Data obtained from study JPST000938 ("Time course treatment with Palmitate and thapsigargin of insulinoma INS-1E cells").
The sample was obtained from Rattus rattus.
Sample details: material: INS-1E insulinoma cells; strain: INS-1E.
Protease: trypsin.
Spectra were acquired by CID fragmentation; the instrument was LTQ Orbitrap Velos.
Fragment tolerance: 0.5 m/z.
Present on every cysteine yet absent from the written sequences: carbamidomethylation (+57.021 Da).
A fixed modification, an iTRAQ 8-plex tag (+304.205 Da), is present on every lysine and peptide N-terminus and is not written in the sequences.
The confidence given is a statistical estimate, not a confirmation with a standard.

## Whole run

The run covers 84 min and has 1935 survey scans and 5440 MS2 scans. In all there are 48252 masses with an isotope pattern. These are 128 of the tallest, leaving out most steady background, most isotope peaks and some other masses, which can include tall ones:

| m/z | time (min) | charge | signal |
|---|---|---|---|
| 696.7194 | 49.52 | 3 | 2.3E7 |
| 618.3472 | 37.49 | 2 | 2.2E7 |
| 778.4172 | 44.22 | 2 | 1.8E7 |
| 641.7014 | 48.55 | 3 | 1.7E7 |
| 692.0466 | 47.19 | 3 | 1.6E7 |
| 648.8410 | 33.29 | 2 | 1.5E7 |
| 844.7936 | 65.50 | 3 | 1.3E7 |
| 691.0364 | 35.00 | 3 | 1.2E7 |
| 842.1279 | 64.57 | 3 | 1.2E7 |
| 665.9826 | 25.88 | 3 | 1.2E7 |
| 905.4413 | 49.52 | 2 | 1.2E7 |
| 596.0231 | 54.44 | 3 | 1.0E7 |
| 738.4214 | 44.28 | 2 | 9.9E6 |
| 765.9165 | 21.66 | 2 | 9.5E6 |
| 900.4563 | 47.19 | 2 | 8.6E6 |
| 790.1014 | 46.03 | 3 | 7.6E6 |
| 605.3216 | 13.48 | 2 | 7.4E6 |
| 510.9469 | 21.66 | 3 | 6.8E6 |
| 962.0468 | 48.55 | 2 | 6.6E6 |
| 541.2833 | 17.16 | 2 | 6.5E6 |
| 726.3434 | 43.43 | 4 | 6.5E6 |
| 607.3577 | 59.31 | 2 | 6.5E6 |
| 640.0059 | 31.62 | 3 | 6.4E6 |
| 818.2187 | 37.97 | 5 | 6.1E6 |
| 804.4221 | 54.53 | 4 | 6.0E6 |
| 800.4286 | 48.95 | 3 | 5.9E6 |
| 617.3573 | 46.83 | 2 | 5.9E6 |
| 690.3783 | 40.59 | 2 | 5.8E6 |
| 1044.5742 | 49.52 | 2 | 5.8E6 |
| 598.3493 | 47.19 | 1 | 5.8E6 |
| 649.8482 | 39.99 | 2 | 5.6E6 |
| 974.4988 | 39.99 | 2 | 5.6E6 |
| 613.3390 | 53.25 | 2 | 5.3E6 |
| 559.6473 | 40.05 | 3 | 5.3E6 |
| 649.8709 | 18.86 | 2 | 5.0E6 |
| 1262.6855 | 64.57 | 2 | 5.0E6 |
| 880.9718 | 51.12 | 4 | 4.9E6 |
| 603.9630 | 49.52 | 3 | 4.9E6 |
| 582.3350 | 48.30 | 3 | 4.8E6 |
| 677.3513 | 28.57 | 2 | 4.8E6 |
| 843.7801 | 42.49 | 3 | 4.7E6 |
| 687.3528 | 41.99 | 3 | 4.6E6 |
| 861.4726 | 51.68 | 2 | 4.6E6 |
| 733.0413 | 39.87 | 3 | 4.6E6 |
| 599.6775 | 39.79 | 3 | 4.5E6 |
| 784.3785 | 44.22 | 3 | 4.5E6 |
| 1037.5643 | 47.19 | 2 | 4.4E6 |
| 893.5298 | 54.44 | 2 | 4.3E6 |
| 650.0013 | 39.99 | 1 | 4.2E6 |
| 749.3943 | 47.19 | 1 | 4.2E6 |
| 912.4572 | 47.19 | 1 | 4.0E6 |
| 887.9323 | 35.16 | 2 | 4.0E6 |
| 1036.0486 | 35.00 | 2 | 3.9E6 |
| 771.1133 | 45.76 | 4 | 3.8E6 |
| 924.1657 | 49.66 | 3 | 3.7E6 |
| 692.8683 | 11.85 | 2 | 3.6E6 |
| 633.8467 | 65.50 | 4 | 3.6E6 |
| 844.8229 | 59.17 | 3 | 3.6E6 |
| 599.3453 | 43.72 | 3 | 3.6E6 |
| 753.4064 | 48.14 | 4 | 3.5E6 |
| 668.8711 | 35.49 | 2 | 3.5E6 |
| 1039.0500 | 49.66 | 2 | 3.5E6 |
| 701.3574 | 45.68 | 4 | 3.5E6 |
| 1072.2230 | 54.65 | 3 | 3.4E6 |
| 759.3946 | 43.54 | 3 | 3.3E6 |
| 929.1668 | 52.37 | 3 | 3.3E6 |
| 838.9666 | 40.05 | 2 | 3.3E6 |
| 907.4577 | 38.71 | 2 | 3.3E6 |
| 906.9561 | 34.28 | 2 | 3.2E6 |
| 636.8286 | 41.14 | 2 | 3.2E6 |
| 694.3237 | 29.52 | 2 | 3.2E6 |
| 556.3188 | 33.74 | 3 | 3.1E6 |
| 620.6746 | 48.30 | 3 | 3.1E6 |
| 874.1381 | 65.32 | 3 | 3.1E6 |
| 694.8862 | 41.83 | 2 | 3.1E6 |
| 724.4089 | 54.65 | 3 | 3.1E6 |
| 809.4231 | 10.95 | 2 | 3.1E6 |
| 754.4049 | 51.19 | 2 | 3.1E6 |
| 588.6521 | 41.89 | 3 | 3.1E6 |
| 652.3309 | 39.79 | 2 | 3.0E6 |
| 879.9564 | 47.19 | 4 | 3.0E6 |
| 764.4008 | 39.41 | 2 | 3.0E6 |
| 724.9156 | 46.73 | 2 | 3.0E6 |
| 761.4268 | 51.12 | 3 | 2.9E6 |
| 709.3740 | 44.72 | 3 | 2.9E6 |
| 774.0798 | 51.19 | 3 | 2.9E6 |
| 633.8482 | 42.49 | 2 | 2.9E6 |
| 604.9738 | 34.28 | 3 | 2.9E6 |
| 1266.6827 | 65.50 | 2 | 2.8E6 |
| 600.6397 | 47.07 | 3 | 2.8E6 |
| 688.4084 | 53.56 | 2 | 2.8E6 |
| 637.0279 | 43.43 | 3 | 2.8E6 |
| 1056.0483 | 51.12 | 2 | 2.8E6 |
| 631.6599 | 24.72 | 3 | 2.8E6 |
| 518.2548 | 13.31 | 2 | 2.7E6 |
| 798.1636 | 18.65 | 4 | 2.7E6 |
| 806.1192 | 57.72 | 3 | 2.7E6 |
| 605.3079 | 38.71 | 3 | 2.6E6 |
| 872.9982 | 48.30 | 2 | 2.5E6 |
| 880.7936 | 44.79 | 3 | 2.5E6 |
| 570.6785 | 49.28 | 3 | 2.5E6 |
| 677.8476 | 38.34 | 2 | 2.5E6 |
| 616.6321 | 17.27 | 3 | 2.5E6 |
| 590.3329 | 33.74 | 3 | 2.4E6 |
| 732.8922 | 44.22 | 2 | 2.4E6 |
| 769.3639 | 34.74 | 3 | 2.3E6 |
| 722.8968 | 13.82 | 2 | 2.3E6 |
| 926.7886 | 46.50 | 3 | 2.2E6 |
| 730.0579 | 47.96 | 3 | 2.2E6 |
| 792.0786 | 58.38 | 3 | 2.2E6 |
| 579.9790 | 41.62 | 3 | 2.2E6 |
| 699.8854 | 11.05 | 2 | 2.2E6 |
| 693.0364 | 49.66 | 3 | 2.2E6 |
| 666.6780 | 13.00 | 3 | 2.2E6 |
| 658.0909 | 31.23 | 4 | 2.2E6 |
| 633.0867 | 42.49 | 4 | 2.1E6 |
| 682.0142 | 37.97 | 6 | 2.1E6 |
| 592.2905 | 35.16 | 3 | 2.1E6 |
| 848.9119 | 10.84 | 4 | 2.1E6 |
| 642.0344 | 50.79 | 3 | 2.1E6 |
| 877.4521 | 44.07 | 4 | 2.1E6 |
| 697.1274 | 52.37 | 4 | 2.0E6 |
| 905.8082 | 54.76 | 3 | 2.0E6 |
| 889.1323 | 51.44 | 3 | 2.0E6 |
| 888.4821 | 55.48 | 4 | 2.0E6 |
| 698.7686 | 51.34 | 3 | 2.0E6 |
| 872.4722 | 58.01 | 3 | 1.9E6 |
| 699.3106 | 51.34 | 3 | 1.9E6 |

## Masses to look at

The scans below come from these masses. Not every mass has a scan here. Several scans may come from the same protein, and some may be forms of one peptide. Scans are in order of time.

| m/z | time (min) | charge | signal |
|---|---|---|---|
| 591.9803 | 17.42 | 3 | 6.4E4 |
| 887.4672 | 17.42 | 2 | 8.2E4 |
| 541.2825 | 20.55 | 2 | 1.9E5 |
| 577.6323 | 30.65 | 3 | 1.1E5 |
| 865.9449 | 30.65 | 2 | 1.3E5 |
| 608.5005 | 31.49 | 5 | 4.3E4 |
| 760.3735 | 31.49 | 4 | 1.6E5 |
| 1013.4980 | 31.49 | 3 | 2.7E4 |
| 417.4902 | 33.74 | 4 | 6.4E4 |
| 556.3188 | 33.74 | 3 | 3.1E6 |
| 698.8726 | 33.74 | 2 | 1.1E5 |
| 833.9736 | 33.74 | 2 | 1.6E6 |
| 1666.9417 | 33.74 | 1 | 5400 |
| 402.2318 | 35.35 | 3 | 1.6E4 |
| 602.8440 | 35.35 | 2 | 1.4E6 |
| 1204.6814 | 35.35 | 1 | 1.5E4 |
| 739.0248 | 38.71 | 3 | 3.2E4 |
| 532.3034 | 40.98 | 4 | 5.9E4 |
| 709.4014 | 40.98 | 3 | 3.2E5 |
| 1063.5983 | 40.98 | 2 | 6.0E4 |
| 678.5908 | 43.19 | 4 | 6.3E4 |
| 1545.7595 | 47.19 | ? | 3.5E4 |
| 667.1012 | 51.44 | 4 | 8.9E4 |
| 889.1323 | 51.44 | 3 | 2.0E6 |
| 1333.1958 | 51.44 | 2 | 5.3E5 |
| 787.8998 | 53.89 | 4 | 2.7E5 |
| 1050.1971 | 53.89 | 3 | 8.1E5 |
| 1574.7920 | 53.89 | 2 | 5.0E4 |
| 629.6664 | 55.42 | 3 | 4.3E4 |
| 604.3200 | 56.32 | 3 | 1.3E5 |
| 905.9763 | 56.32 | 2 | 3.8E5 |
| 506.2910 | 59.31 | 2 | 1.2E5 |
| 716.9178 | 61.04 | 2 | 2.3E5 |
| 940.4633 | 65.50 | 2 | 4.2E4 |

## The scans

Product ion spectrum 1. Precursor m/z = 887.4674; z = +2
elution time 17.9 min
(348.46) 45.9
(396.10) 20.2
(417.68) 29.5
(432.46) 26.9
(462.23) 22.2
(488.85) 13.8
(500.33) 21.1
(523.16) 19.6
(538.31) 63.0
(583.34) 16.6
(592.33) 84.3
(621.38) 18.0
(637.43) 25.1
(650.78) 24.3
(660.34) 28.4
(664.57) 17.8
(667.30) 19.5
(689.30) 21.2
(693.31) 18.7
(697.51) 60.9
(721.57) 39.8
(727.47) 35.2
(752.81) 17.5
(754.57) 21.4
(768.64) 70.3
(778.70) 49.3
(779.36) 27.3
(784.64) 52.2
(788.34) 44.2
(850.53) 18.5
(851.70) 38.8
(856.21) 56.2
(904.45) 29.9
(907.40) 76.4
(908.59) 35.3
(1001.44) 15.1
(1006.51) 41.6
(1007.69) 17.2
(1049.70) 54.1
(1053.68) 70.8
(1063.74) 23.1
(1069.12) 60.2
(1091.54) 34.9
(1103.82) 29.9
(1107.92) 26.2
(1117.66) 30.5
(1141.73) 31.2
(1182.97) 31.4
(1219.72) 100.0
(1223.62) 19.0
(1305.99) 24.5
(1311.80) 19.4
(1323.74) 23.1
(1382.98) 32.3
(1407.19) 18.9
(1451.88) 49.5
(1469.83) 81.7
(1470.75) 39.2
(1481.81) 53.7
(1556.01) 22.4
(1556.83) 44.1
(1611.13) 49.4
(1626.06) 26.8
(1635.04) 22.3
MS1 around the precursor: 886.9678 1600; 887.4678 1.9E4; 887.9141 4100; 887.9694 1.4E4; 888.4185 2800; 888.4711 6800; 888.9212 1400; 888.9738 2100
Putative peptide: SAEEGEVTESK (confidence 99%)
Source protein: Tankyrase 1 binding protein 1 (Tnks1bp1, D3ZF26, Rattus norvegicus)
Peak labels:
y2	538.31
b3	592.33
y3	667.30
a4	693.31
b4	721.57
y4	768.64
y5-NH3	850.53
b6	907.40
b6 iso1	908.59
b7	1006.51
b7 iso1	1007.69
y7	1053.68
y9	1311.80
b10	1323.74
y10	1382.98

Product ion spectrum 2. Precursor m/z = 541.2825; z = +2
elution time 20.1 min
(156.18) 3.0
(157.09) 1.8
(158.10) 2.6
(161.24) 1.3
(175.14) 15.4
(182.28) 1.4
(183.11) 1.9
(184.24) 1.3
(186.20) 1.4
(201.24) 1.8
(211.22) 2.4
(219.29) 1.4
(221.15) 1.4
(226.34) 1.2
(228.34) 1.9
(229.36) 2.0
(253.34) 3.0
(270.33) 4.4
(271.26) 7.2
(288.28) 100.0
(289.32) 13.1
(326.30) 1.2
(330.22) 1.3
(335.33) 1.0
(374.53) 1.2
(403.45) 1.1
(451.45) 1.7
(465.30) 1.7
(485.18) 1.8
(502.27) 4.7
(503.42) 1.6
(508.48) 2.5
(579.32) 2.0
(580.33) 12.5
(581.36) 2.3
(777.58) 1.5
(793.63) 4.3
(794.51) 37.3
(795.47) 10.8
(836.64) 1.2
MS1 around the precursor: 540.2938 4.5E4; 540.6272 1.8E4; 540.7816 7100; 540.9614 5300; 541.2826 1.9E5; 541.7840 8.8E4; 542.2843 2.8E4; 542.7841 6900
Putative peptide: no peptide assigned

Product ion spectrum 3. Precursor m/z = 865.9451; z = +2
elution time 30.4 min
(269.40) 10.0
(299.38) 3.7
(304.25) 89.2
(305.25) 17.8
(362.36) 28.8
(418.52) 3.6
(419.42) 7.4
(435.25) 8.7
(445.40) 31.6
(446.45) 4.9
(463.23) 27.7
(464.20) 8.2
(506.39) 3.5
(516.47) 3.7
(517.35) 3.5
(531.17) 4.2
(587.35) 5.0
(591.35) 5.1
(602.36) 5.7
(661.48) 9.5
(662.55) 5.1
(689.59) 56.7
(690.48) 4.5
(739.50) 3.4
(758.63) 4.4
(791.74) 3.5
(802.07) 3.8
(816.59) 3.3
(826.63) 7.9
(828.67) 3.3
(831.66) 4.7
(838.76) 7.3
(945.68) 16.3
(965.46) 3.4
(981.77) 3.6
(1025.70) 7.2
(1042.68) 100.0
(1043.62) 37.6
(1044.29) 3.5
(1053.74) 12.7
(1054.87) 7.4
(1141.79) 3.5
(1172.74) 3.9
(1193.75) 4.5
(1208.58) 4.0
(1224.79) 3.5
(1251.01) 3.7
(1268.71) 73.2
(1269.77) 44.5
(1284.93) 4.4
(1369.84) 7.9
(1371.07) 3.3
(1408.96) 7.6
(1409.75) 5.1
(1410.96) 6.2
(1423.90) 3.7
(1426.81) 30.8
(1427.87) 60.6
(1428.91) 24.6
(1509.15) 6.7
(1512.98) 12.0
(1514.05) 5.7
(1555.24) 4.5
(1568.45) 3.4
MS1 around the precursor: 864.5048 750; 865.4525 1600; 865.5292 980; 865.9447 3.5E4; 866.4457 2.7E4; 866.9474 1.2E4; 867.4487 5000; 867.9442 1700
Putative peptide: GTPEPGPLSATDER (confidence 99%)
Source protein: Aspartyl aminopeptidase (Dnpep, A6JW17, Rattus norvegicus)
Peak labels:
y2	304.25
b1	362.36
y3	419.42
b2	463.23
b2 iso1	464.20
y5	591.35
a4	661.48
b4	689.59
b4 iso1	690.48
a5	758.63
y9	945.68
y10	1042.68
y10 iso1	1043.62
b8	1053.74
b8 iso1	1054.87
b10-H2O	1193.75
y12	1268.71
y12 iso1	1269.77
a11	1284.93
y13	1369.84
b12	1427.87
b12 iso1	1428.91

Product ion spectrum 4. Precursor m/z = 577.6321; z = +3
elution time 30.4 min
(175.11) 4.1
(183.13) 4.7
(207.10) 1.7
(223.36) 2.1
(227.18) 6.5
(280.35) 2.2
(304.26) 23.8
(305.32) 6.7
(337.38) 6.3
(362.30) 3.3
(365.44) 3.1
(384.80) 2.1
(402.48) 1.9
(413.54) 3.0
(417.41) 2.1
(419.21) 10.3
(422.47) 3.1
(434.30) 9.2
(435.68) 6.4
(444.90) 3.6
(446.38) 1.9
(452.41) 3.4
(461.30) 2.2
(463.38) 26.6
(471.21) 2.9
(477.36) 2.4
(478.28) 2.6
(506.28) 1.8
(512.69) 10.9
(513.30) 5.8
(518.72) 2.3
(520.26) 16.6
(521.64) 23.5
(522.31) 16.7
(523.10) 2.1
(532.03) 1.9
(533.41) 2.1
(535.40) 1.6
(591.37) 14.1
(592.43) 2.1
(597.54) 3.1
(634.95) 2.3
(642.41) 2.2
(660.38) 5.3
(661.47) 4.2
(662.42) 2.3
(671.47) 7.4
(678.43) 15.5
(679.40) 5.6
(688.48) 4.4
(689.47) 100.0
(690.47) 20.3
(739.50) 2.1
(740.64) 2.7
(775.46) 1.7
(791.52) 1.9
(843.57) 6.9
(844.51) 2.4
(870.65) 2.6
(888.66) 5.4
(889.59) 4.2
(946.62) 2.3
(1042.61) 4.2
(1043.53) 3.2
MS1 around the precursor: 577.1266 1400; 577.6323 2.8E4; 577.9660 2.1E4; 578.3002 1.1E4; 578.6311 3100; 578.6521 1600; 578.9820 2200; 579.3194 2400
Same neutral mass as scan 3, at another charge and at about the same time. The peaks in common include that scan's b1, b2, b4, y2, y3, y5 and y10.
Putative peptide: GTPEPGPLSATDER (confidence 99%)
Source protein: Aspartyl aminopeptidase (Dnpep, A6JW17, Rattus norvegicus)
Peak labels:
y1	175.11
y2	304.26
b1	362.30
y3	419.21
y8^2+	444.90
b2	463.38
y4	520.26
y10^2+	521.64
y5	591.37
y5 iso1	592.43
y12^2+	634.95
y6-H2O	660.38
b4-H2O	671.47
y6	678.43
y6 iso1	679.40
b4	689.47
b4 iso1	690.47
y7	791.52
b6	843.57
b6 iso1	844.51
y8	888.66
y10	1042.61
y10 iso1	1043.53

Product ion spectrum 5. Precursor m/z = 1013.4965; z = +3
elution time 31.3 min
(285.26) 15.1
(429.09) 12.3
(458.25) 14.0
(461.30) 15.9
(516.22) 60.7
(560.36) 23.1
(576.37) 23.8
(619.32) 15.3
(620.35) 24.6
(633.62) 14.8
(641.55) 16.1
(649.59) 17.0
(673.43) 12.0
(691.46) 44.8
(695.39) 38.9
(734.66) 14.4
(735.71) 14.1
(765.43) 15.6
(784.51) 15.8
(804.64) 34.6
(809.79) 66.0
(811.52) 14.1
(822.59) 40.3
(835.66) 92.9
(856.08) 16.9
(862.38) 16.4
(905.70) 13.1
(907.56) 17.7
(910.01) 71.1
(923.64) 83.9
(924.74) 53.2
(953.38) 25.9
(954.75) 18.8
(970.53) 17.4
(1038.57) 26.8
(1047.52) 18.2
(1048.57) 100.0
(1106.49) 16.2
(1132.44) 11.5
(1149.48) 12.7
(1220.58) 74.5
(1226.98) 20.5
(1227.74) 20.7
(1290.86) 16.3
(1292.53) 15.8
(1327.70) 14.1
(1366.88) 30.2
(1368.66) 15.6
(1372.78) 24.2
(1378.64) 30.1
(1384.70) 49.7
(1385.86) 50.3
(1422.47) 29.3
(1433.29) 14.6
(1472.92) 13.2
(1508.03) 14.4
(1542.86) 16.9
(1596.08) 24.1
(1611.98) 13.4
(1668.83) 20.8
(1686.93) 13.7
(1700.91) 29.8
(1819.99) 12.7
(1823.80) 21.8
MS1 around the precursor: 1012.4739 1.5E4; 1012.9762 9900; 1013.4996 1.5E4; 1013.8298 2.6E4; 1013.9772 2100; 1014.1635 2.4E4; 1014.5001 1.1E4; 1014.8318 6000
Putative peptide: RDDIEDGDSM(+15.99)ISSATSDTGSAKR (confidence 99%)
Source protein: Protein polybromo-1 (rCG_42310, A6KG07, Rattus norvegicus)
Peak labels:
b1	461.30
b2	576.37
y10^2+	649.59
b3-H2O	673.43
b3	691.46
y4	765.43
b4	804.64
y5	822.59
b13-H2O^2+	862.38
y15^2+	910.01
y6	923.64
y6 iso1	924.74
y7	1038.57
b6	1048.57
b8	1220.58
y11	1384.70
y11 iso1	1385.86

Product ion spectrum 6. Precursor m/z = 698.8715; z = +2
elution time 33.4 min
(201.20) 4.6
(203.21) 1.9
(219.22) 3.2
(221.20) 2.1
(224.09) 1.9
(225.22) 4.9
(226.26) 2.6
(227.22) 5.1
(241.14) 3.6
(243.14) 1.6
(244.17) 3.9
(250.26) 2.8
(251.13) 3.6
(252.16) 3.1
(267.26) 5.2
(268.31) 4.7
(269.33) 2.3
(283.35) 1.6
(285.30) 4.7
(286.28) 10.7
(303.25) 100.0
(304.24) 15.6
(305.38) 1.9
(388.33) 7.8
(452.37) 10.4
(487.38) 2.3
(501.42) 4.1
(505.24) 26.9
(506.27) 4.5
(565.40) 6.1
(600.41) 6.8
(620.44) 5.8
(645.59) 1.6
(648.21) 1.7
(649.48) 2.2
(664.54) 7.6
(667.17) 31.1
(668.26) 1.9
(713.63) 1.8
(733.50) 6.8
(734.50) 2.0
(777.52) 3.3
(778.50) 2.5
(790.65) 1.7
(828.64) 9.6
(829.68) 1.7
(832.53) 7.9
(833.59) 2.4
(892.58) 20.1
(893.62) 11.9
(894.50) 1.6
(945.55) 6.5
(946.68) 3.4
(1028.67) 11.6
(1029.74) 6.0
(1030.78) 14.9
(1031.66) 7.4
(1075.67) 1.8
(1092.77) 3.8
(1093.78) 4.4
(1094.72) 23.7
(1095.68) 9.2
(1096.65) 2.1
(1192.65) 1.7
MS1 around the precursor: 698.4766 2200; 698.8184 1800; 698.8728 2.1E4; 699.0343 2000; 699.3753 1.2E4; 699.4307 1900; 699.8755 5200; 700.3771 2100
Putative peptide: M(+15.99)LVLDSDQR (confidence 99%)
Source protein: mitogen-activated protein kinase (Mapk11, A0A0G2KB06, Rattus norvegicus)
Peak labels:
y2-H2O	285.30
y2-NH3	286.28
y2	303.25
b1	452.37
y4-H2O	487.38
y4	505.24
y4 iso1	506.27
b2	565.40
y5	620.44
b3	664.54
y6	733.50
y6 iso1	734.50
b4	777.52
y7	832.53
y7 iso1	833.59
b5	892.58
b5 iso1	893.62
y8	945.55
y8 iso1	946.68
b7	1094.72
b7 iso1	1095.68

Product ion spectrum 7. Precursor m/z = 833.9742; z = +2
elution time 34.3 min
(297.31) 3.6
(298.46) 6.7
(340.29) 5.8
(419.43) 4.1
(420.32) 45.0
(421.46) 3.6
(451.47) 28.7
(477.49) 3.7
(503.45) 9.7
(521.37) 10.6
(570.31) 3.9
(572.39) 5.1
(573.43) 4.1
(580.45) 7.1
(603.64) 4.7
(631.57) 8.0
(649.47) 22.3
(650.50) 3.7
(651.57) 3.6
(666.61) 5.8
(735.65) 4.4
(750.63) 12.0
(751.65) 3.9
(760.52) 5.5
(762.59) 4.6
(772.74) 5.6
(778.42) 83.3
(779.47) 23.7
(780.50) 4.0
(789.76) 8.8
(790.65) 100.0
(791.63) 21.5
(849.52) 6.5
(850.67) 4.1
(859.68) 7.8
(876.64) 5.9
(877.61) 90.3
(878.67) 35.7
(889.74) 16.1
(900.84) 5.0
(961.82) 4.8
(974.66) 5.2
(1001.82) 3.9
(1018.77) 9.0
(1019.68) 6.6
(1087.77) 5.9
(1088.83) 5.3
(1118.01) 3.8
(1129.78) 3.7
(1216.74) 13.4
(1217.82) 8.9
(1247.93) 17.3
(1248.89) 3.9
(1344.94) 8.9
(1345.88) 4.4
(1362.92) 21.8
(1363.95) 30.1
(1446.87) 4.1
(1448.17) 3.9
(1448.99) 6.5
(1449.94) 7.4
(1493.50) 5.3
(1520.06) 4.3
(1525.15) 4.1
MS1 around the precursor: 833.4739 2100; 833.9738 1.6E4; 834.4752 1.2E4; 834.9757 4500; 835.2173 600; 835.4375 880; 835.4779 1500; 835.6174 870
Putative peptide: DTQEVPLEK (confidence 99%)
Source protein: YTH domain-containing family protein (Ythdf2, Q1JU70, Rattus norvegicus)
Peak labels:
b1	420.32
b1 iso1	421.46
y1	451.47
b2-H2O	503.45
b2	521.37
y2	580.45
b3-H2O	631.57
b3	649.47
b3 iso1	650.50
b4-H2O	760.52
y4-H2O	772.74
b4	778.42
b4 iso1	779.47
y4	790.65
y4 iso1	791.63
b5-H2O	859.68
b5	877.61
b5 iso1	878.67
y5	889.74
b6	974.66
y6	1018.77
y6 iso1	1019.68
b7	1087.77
y7-NH3	1129.78
b8	1216.74
b8 iso1	1217.82
y8	1247.93
y8 iso1	1248.89

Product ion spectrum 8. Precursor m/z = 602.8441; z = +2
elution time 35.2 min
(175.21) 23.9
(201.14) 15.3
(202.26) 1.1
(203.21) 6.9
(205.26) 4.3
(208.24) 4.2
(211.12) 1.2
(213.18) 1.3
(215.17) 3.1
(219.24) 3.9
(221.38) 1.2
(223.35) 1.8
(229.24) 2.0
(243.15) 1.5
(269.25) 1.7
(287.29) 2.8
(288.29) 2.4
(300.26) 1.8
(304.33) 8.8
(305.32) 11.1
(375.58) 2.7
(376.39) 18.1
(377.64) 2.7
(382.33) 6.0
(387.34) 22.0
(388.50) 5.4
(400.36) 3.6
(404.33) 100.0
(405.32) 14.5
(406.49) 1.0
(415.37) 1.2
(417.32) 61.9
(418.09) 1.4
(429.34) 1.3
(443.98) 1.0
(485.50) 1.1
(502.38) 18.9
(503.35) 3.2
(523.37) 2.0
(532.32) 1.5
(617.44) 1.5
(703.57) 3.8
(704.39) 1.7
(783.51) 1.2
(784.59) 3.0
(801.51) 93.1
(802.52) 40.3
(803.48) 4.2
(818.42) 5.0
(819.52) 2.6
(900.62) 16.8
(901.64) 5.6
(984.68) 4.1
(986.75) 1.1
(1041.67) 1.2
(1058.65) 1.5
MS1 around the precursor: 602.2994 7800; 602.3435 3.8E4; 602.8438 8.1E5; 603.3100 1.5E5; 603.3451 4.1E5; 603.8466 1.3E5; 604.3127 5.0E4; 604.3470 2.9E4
Putative peptide: VPSDDVLR (confidence 99%)
Source protein: Interferon-induced, double-stranded RNA-activated protein kinase (Eif2ak2, Q63184, Rattus norvegicus)
Peak labels:
y1	175.21
y2	288.29
a1	376.39
y3	387.34
y3 iso1	388.50
b1	404.33
b1 iso1	405.32
y4	502.38
y4 iso1	503.35
b4	703.57
y7-NH3	784.59
y7	801.51
y7 iso1	802.52
b5	818.42
b5 iso1	819.52

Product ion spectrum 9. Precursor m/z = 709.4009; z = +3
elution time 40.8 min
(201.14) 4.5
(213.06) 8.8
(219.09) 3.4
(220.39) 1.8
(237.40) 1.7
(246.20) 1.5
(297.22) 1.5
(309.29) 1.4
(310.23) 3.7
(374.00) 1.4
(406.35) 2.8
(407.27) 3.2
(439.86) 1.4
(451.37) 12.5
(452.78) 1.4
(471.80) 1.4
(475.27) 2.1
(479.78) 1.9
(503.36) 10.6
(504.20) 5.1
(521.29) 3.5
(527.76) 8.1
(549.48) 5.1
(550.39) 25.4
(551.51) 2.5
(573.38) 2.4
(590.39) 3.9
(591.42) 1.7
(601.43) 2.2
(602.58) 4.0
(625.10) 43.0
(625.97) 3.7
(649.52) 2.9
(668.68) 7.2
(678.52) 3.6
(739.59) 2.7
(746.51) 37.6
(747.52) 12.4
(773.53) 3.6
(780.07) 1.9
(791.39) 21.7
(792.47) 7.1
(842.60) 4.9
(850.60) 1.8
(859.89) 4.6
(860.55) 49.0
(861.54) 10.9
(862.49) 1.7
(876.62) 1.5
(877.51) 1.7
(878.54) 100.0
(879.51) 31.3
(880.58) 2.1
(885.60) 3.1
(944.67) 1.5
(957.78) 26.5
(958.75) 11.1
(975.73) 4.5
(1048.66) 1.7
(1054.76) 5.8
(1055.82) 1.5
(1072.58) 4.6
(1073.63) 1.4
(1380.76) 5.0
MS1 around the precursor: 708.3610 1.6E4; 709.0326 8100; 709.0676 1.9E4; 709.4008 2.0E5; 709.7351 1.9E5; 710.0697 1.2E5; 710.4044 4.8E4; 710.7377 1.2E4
Putative peptide: EDEISPPPPNPVVK (confidence 99%)
Source protein: cAMP-dependent protein kinase type I-alpha regulatory subunit (Prkar1a, P09456, Rattus norvegicus)
Peak labels:
a1	406.35
y1	451.37
a2	521.29
y7^2+ or b7-H2O^2+	527.76
b2	549.48
y2	550.39
y2 iso1	551.51
y9^2+	625.10
y3	649.52
y10^2+	668.68
b3	678.52
b11^2+	739.59
y4	746.51
y4 iso1	747.52
b4-H2O	773.53
b4	791.39
b4 iso1	792.47
y5-H2O	842.60
y5	860.55
y5 iso1	861.54
b5	878.54
b5 iso1	879.51
y6	957.78
y6 iso1	958.75
b6	975.73
y7	1054.76
y7 iso1	1055.82
b7	1072.58
b7 iso1	1073.63
b10	1380.76

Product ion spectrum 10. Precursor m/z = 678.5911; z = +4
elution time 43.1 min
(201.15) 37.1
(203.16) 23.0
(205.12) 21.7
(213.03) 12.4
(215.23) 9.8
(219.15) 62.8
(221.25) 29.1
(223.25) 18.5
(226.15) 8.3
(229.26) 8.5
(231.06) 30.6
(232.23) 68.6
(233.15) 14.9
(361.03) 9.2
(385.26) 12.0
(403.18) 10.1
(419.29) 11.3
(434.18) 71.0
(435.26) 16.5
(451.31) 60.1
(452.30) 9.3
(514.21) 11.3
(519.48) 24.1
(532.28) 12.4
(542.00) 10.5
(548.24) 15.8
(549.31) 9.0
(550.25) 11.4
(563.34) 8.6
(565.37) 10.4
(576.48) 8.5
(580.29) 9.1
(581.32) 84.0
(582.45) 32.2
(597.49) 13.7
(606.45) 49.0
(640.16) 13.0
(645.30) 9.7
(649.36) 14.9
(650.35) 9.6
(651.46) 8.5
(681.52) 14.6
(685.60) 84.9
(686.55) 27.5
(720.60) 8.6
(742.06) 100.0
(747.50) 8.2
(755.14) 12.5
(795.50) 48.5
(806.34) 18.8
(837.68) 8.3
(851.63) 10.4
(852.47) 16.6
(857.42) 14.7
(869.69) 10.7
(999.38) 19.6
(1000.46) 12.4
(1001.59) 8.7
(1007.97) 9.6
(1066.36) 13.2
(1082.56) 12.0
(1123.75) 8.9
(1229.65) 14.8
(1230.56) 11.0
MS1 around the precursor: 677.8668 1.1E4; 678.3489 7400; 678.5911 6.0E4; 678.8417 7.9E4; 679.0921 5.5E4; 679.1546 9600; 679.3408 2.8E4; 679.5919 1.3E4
Putative peptide: EFVDGM(+15.99)TELGCDSTERLK (confidence 99%)
Source protein: DCN1-like protein (Dcun1d2, A0A0U1RRP2, Rattus norvegicus)
Peak labels:
y1^2+	226.15
b1	434.18
b1 iso1	435.26
y1	451.31
y1 iso1	452.30
y6^2+	519.48
b2-H2O	563.34
b2	581.32
b2 iso1	582.45
y9^2+	685.60
y3	720.60
y10^2+	742.06
b4	795.50
y11^2+	806.34
b5	852.47
y12^2+	857.42
b6	999.38
b6 iso1	1000.46
b7-H2O	1082.56
b8	1229.65
b8 iso1	1230.56

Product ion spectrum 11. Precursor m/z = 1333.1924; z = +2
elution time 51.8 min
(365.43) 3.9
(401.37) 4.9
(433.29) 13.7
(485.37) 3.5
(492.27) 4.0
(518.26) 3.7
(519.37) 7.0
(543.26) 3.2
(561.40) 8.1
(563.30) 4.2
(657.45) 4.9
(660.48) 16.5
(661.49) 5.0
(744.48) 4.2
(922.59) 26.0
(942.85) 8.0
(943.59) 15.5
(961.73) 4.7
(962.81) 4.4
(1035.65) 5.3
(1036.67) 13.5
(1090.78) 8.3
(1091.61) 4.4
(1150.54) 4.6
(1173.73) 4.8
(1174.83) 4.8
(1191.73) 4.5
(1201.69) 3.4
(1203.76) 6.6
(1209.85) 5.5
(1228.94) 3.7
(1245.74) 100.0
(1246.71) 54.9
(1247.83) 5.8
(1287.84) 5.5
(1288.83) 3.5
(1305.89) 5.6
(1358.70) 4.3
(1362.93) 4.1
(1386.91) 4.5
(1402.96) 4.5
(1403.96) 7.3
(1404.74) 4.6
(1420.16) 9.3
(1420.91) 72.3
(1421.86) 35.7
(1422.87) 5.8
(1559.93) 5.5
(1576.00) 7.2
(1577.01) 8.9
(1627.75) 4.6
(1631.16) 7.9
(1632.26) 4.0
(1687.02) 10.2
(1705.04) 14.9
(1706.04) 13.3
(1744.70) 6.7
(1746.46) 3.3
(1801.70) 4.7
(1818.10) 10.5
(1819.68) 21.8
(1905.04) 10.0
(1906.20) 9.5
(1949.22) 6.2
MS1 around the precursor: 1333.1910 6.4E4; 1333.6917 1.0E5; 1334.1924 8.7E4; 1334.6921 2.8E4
Putative peptide: QQVTSLETNDPILGFQATNER (confidence 99%)
Source protein: NudC domain-containing protein 1 (Nudcd1, A0A9K3Y8F7, Rattus norvegicus)
Peak labels:
y3-NH3	401.37
b1	433.29
y4	519.37
b2	561.40
b3	660.48
b3 iso1	661.49
b4-NH3	744.48
y8	922.59
b6-H2O	943.59
b6	961.73
y9	1035.65
b7	1090.78
b7 iso1	1091.61
b8-H2O	1173.73
b8-NH3	1174.83
b8	1191.73
y11	1245.74
y11 iso1	1246.71
b9-H2O	1287.84
b9	1305.89
b10-H2O	1402.96
b10-NH3	1403.96
b10	1420.91
b10 iso1	1421.86
y14	1576.00
b12	1631.16
b12 iso1	1632.26
y15-H2O	1687.02
y15	1705.04
y15 iso1	1706.04
y16	1818.10
y17	1905.04
y17 iso1	1906.20

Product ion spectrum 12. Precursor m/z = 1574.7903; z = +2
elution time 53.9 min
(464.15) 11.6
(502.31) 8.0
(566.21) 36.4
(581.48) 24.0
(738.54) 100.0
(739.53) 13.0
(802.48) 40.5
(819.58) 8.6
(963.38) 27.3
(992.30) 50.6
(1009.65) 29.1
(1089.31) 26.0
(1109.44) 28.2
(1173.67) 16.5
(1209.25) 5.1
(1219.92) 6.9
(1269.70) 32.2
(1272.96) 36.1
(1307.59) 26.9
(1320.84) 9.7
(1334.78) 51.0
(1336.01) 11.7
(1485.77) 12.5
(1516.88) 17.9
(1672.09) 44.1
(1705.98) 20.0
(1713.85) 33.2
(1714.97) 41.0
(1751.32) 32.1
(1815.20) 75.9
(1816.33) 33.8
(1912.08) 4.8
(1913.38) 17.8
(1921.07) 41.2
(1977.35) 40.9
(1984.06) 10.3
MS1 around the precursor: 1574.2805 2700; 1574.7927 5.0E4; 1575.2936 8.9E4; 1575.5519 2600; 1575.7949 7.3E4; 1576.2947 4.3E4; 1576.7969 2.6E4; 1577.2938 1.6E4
Putative peptide: NM(+15.99)ITGTAPLDGCILVVAANDGPM(+15.99)PQTR (confidence 90%)
Source protein: Elongation factor Tu, mitochondrial (Tufm, P85834, Rattus norvegicus)
Peak labels:
b2	566.21
y7	802.48
b5-H2O	819.58
b7	1009.65
y11	1173.67
b9	1219.92
b10	1334.78
y17	1815.20
y17 iso1	1816.33
y18-H2O	1912.08

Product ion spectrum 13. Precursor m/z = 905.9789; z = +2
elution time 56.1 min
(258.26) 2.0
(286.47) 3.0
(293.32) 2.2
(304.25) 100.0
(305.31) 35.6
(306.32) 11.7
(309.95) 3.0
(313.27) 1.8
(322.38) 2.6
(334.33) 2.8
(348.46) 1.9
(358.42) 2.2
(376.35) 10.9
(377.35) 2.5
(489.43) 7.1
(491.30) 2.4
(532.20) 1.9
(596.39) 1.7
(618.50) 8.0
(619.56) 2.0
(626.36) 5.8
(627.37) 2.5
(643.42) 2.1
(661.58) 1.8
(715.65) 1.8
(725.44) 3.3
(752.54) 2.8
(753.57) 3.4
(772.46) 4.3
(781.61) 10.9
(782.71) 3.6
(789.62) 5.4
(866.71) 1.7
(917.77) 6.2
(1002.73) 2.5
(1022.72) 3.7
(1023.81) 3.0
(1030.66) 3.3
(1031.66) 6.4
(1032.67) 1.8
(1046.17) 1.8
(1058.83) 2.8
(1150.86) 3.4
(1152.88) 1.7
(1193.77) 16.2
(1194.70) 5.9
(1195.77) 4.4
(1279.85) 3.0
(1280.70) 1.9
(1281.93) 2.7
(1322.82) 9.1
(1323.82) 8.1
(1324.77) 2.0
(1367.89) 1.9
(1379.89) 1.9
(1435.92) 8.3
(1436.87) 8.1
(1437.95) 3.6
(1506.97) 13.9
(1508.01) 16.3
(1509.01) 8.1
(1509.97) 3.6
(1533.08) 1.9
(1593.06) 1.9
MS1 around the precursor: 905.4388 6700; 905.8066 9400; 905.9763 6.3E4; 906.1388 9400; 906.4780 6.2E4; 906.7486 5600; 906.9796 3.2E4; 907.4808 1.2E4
Putative peptide: ALEYLQQEVEER (confidence 99%)
Source protein: Spliceosome associated factor 3, U4/U6 recycling protein (Sart3, D3ZAS8, Rattus norvegicus)
Peak labels:
y2	304.25
a1	348.46
b1	376.35
b1 iso1	377.35
b2	489.43
b3	618.50
b3 iso1	619.56
y5-H2O	643.42
y5	661.58
a4	753.57
y6-NH3	772.46
b4	781.61
b4 iso1	782.71
y6	789.62
y7	917.77
b6	1022.72
b6 iso1	1023.81
y8	1030.66
b7	1150.86
y9	1193.77
y9 iso1	1194.70
b8	1279.85
b8 iso1	1280.70
y10	1322.82
y10 iso1	1323.82
y11	1435.92
y11 iso1	1436.87
b10	1508.01
b10 iso1	1509.01

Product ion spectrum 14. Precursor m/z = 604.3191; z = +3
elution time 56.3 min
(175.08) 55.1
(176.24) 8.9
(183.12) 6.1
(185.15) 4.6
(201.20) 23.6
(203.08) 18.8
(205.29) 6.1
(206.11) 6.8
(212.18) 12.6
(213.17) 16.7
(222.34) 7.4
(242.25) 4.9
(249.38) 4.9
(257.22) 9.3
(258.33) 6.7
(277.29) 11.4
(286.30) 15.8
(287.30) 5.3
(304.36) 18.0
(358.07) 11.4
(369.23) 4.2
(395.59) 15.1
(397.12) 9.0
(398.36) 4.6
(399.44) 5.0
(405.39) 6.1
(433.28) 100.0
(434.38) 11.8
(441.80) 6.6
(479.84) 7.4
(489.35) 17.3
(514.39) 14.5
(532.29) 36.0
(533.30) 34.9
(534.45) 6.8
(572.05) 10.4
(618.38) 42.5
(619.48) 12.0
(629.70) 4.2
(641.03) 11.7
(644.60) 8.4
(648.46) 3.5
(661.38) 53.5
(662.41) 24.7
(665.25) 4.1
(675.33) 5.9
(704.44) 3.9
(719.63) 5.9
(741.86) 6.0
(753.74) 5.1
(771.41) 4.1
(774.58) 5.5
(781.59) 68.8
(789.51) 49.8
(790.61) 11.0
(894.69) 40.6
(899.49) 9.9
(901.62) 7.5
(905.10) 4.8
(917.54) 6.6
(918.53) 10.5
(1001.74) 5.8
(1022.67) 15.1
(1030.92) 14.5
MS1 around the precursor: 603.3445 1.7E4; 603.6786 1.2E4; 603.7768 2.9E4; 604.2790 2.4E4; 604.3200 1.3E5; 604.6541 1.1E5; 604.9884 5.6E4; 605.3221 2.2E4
The same neutral mass as scan 13, at another charge and at about the same time. Shared peaks include that scan's b2, b3, b4, b6, y2, y5, y6 and y7.
Putative peptide: ALEYLQQEVEER (confidence 99%)
Source protein: Spliceosome associated factor 3, U4/U6 recycling protein (Sart3, D3ZAS8, Rattus norvegicus)
Peak labels:
y1	175.08
y2-H2O	286.30
y2	304.36
y6^2+	395.59
y3	433.28
y3 iso1	434.38
b2	489.35
y4-H2O	514.39
y4	532.29
b3	618.38
b3 iso1	619.48
y5	661.38
y5 iso1	662.41
y6-H2O	771.41
b4	781.59
y6	789.51
y6 iso1	790.61
b5	894.69
y7-H2O	899.49
y7	917.54
b6	1022.67

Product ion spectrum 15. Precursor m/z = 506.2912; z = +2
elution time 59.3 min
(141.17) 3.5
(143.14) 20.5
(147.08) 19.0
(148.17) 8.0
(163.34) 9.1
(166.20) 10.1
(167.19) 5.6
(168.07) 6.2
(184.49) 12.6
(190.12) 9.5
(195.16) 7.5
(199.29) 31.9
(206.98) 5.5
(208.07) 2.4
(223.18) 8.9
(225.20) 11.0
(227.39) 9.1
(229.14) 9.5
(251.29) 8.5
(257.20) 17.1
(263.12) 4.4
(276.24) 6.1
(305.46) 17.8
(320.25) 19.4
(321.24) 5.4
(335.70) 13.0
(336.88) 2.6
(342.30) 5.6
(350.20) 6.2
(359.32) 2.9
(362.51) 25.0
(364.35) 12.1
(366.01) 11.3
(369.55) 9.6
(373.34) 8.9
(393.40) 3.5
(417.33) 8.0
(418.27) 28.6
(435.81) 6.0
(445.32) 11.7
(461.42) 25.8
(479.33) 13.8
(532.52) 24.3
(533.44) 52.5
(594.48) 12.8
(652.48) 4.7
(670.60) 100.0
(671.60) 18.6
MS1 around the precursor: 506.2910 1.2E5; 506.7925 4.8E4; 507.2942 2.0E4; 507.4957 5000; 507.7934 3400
Putative peptide: no reliable match

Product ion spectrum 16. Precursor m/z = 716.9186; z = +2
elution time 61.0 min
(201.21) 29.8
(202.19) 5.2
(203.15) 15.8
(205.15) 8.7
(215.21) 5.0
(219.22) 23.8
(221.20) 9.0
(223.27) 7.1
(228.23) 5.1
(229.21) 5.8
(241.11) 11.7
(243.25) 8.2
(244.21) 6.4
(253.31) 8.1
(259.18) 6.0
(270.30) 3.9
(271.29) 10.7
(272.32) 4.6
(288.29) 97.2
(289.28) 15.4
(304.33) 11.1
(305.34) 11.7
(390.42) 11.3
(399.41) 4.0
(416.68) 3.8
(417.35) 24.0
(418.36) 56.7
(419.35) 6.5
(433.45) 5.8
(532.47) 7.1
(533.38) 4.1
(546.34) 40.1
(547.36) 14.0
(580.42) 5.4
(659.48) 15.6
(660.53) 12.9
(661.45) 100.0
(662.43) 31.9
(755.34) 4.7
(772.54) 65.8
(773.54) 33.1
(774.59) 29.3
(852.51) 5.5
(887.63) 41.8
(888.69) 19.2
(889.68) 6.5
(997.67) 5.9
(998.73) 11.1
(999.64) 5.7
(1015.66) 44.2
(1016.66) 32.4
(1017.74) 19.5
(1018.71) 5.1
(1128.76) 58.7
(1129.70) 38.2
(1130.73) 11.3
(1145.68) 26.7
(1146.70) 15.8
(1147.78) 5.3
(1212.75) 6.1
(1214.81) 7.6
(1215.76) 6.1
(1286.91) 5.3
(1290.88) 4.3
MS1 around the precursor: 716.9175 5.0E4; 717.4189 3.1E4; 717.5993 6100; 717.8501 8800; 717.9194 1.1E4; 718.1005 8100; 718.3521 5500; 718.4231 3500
Putative peptide: LQDLIEEIR (confidence 85%); else LQLLEDLER (confidence 15%)
Different peptides fit this precursor.
Source protein: AP-1 complex subunit gamma (Ap1g2, A6KGZ0, Rattus norvegicus)
Peak labels (best match):
y2-H2O	270.30
y2-NH3	271.29
y2	288.29
a1	390.42
y3-H2O	399.41
y3	417.35
b1	418.36
b1 iso1	419.35
y4	546.34
y4 iso1	547.36
y5	659.48
b3	661.45
b3 iso1	662.43
y6	772.54
y6 iso1	773.54
b4	774.59
y7 or b5	887.63
y8-H2O	997.67
b6-H2O	998.73
y8	1015.66
b7	1145.68
b7 iso1	1146.70

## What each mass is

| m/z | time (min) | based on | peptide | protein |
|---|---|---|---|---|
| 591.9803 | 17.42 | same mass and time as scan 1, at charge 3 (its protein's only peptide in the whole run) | SAEEGEVTESK | Tnks1bp1 (rests on one peptide) |
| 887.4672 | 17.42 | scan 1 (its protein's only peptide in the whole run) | SAEEGEVTESK | Tnks1bp1 (rests on one peptide) |
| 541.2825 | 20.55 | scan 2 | unknown | - |
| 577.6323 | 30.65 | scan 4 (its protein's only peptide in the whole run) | GTPEPGPLSATDER | Dnpep (rests on one peptide) |
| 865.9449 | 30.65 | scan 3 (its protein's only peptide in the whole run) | GTPEPGPLSATDER | Dnpep (rests on one peptide) |
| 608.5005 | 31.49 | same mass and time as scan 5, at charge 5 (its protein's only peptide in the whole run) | RDDIEDGDSM(+15.99)ISSATSDTGSAKR | Protein polybromo-1 (A6KG07) (rests on one peptide) |
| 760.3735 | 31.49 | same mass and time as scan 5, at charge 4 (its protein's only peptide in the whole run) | RDDIEDGDSM(+15.99)ISSATSDTGSAKR | Protein polybromo-1 (A6KG07) (rests on one peptide) |
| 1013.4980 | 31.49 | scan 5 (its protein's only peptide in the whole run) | RDDIEDGDSM(+15.99)ISSATSDTGSAKR | Protein polybromo-1 (A6KG07) (rests on one peptide) |
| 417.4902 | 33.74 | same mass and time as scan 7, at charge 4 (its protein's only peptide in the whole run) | DTQEVPLEK | Ythdf2 (rests on one peptide) |
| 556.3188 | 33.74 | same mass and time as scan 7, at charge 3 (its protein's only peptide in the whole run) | DTQEVPLEK | Ythdf2 (rests on one peptide) |
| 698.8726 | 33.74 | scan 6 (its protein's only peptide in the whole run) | M(+15.99)LVLDSDQR | Mapk11 (rests on one peptide) |
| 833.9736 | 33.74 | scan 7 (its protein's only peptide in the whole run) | DTQEVPLEK | Ythdf2 (rests on one peptide) |
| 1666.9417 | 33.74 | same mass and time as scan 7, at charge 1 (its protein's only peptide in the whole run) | DTQEVPLEK | Ythdf2 (rests on one peptide) |
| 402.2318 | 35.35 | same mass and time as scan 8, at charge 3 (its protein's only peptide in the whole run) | VPSDDVLR | Eif2ak2 (rests on one peptide) |
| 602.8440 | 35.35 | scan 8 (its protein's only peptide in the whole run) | VPSDDVLR | Eif2ak2 (rests on one peptide) |
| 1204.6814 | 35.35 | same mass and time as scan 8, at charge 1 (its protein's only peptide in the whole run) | VPSDDVLR | Eif2ak2 (rests on one peptide) |
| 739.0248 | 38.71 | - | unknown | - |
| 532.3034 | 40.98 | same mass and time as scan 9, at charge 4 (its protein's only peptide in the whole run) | EDEISPPPPNPVVK | Prkar1a (rests on one peptide) |
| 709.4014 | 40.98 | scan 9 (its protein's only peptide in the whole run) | EDEISPPPPNPVVK | Prkar1a (rests on one peptide) |
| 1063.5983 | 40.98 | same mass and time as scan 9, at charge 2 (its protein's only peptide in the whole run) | EDEISPPPPNPVVK | Prkar1a (rests on one peptide) |
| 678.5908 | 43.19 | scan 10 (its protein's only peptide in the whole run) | EFVDGM(+15.99)TELGCDSTERLK | Dcun1d2 (rests on one peptide) |
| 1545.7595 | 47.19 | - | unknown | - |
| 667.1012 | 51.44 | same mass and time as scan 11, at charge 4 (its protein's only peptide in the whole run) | QQVTSLETNDPILGFQATNER | Nudcd1 (rests on one peptide) |
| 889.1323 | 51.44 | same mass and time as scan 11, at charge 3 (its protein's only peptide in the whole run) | QQVTSLETNDPILGFQATNER | Nudcd1 (rests on one peptide) |
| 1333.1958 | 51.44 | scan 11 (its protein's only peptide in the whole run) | QQVTSLETNDPILGFQATNER | Nudcd1 (rests on one peptide) |
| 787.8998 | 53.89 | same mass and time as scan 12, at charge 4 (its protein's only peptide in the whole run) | NM(+15.99)ITGTAPLDGCILVVAANDGPM(+15.99)PQTR | Tufm (rests on one peptide) |
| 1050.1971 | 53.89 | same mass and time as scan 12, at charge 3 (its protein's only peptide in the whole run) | NM(+15.99)ITGTAPLDGCILVVAANDGPM(+15.99)PQTR | Tufm (rests on one peptide) |
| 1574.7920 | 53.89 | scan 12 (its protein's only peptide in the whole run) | NM(+15.99)ITGTAPLDGCILVVAANDGPM(+15.99)PQTR | Tufm (rests on one peptide) |
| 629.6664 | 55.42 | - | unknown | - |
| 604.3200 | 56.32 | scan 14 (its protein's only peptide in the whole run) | ALEYLQQEVEER | Sart3 (rests on one peptide) |
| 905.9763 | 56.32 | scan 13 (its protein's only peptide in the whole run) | ALEYLQQEVEER | Sart3 (rests on one peptide) |
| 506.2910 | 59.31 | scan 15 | unknown | - |
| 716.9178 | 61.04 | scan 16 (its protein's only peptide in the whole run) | LQDLIEEIR | Ap1g2 (rests on one peptide) |
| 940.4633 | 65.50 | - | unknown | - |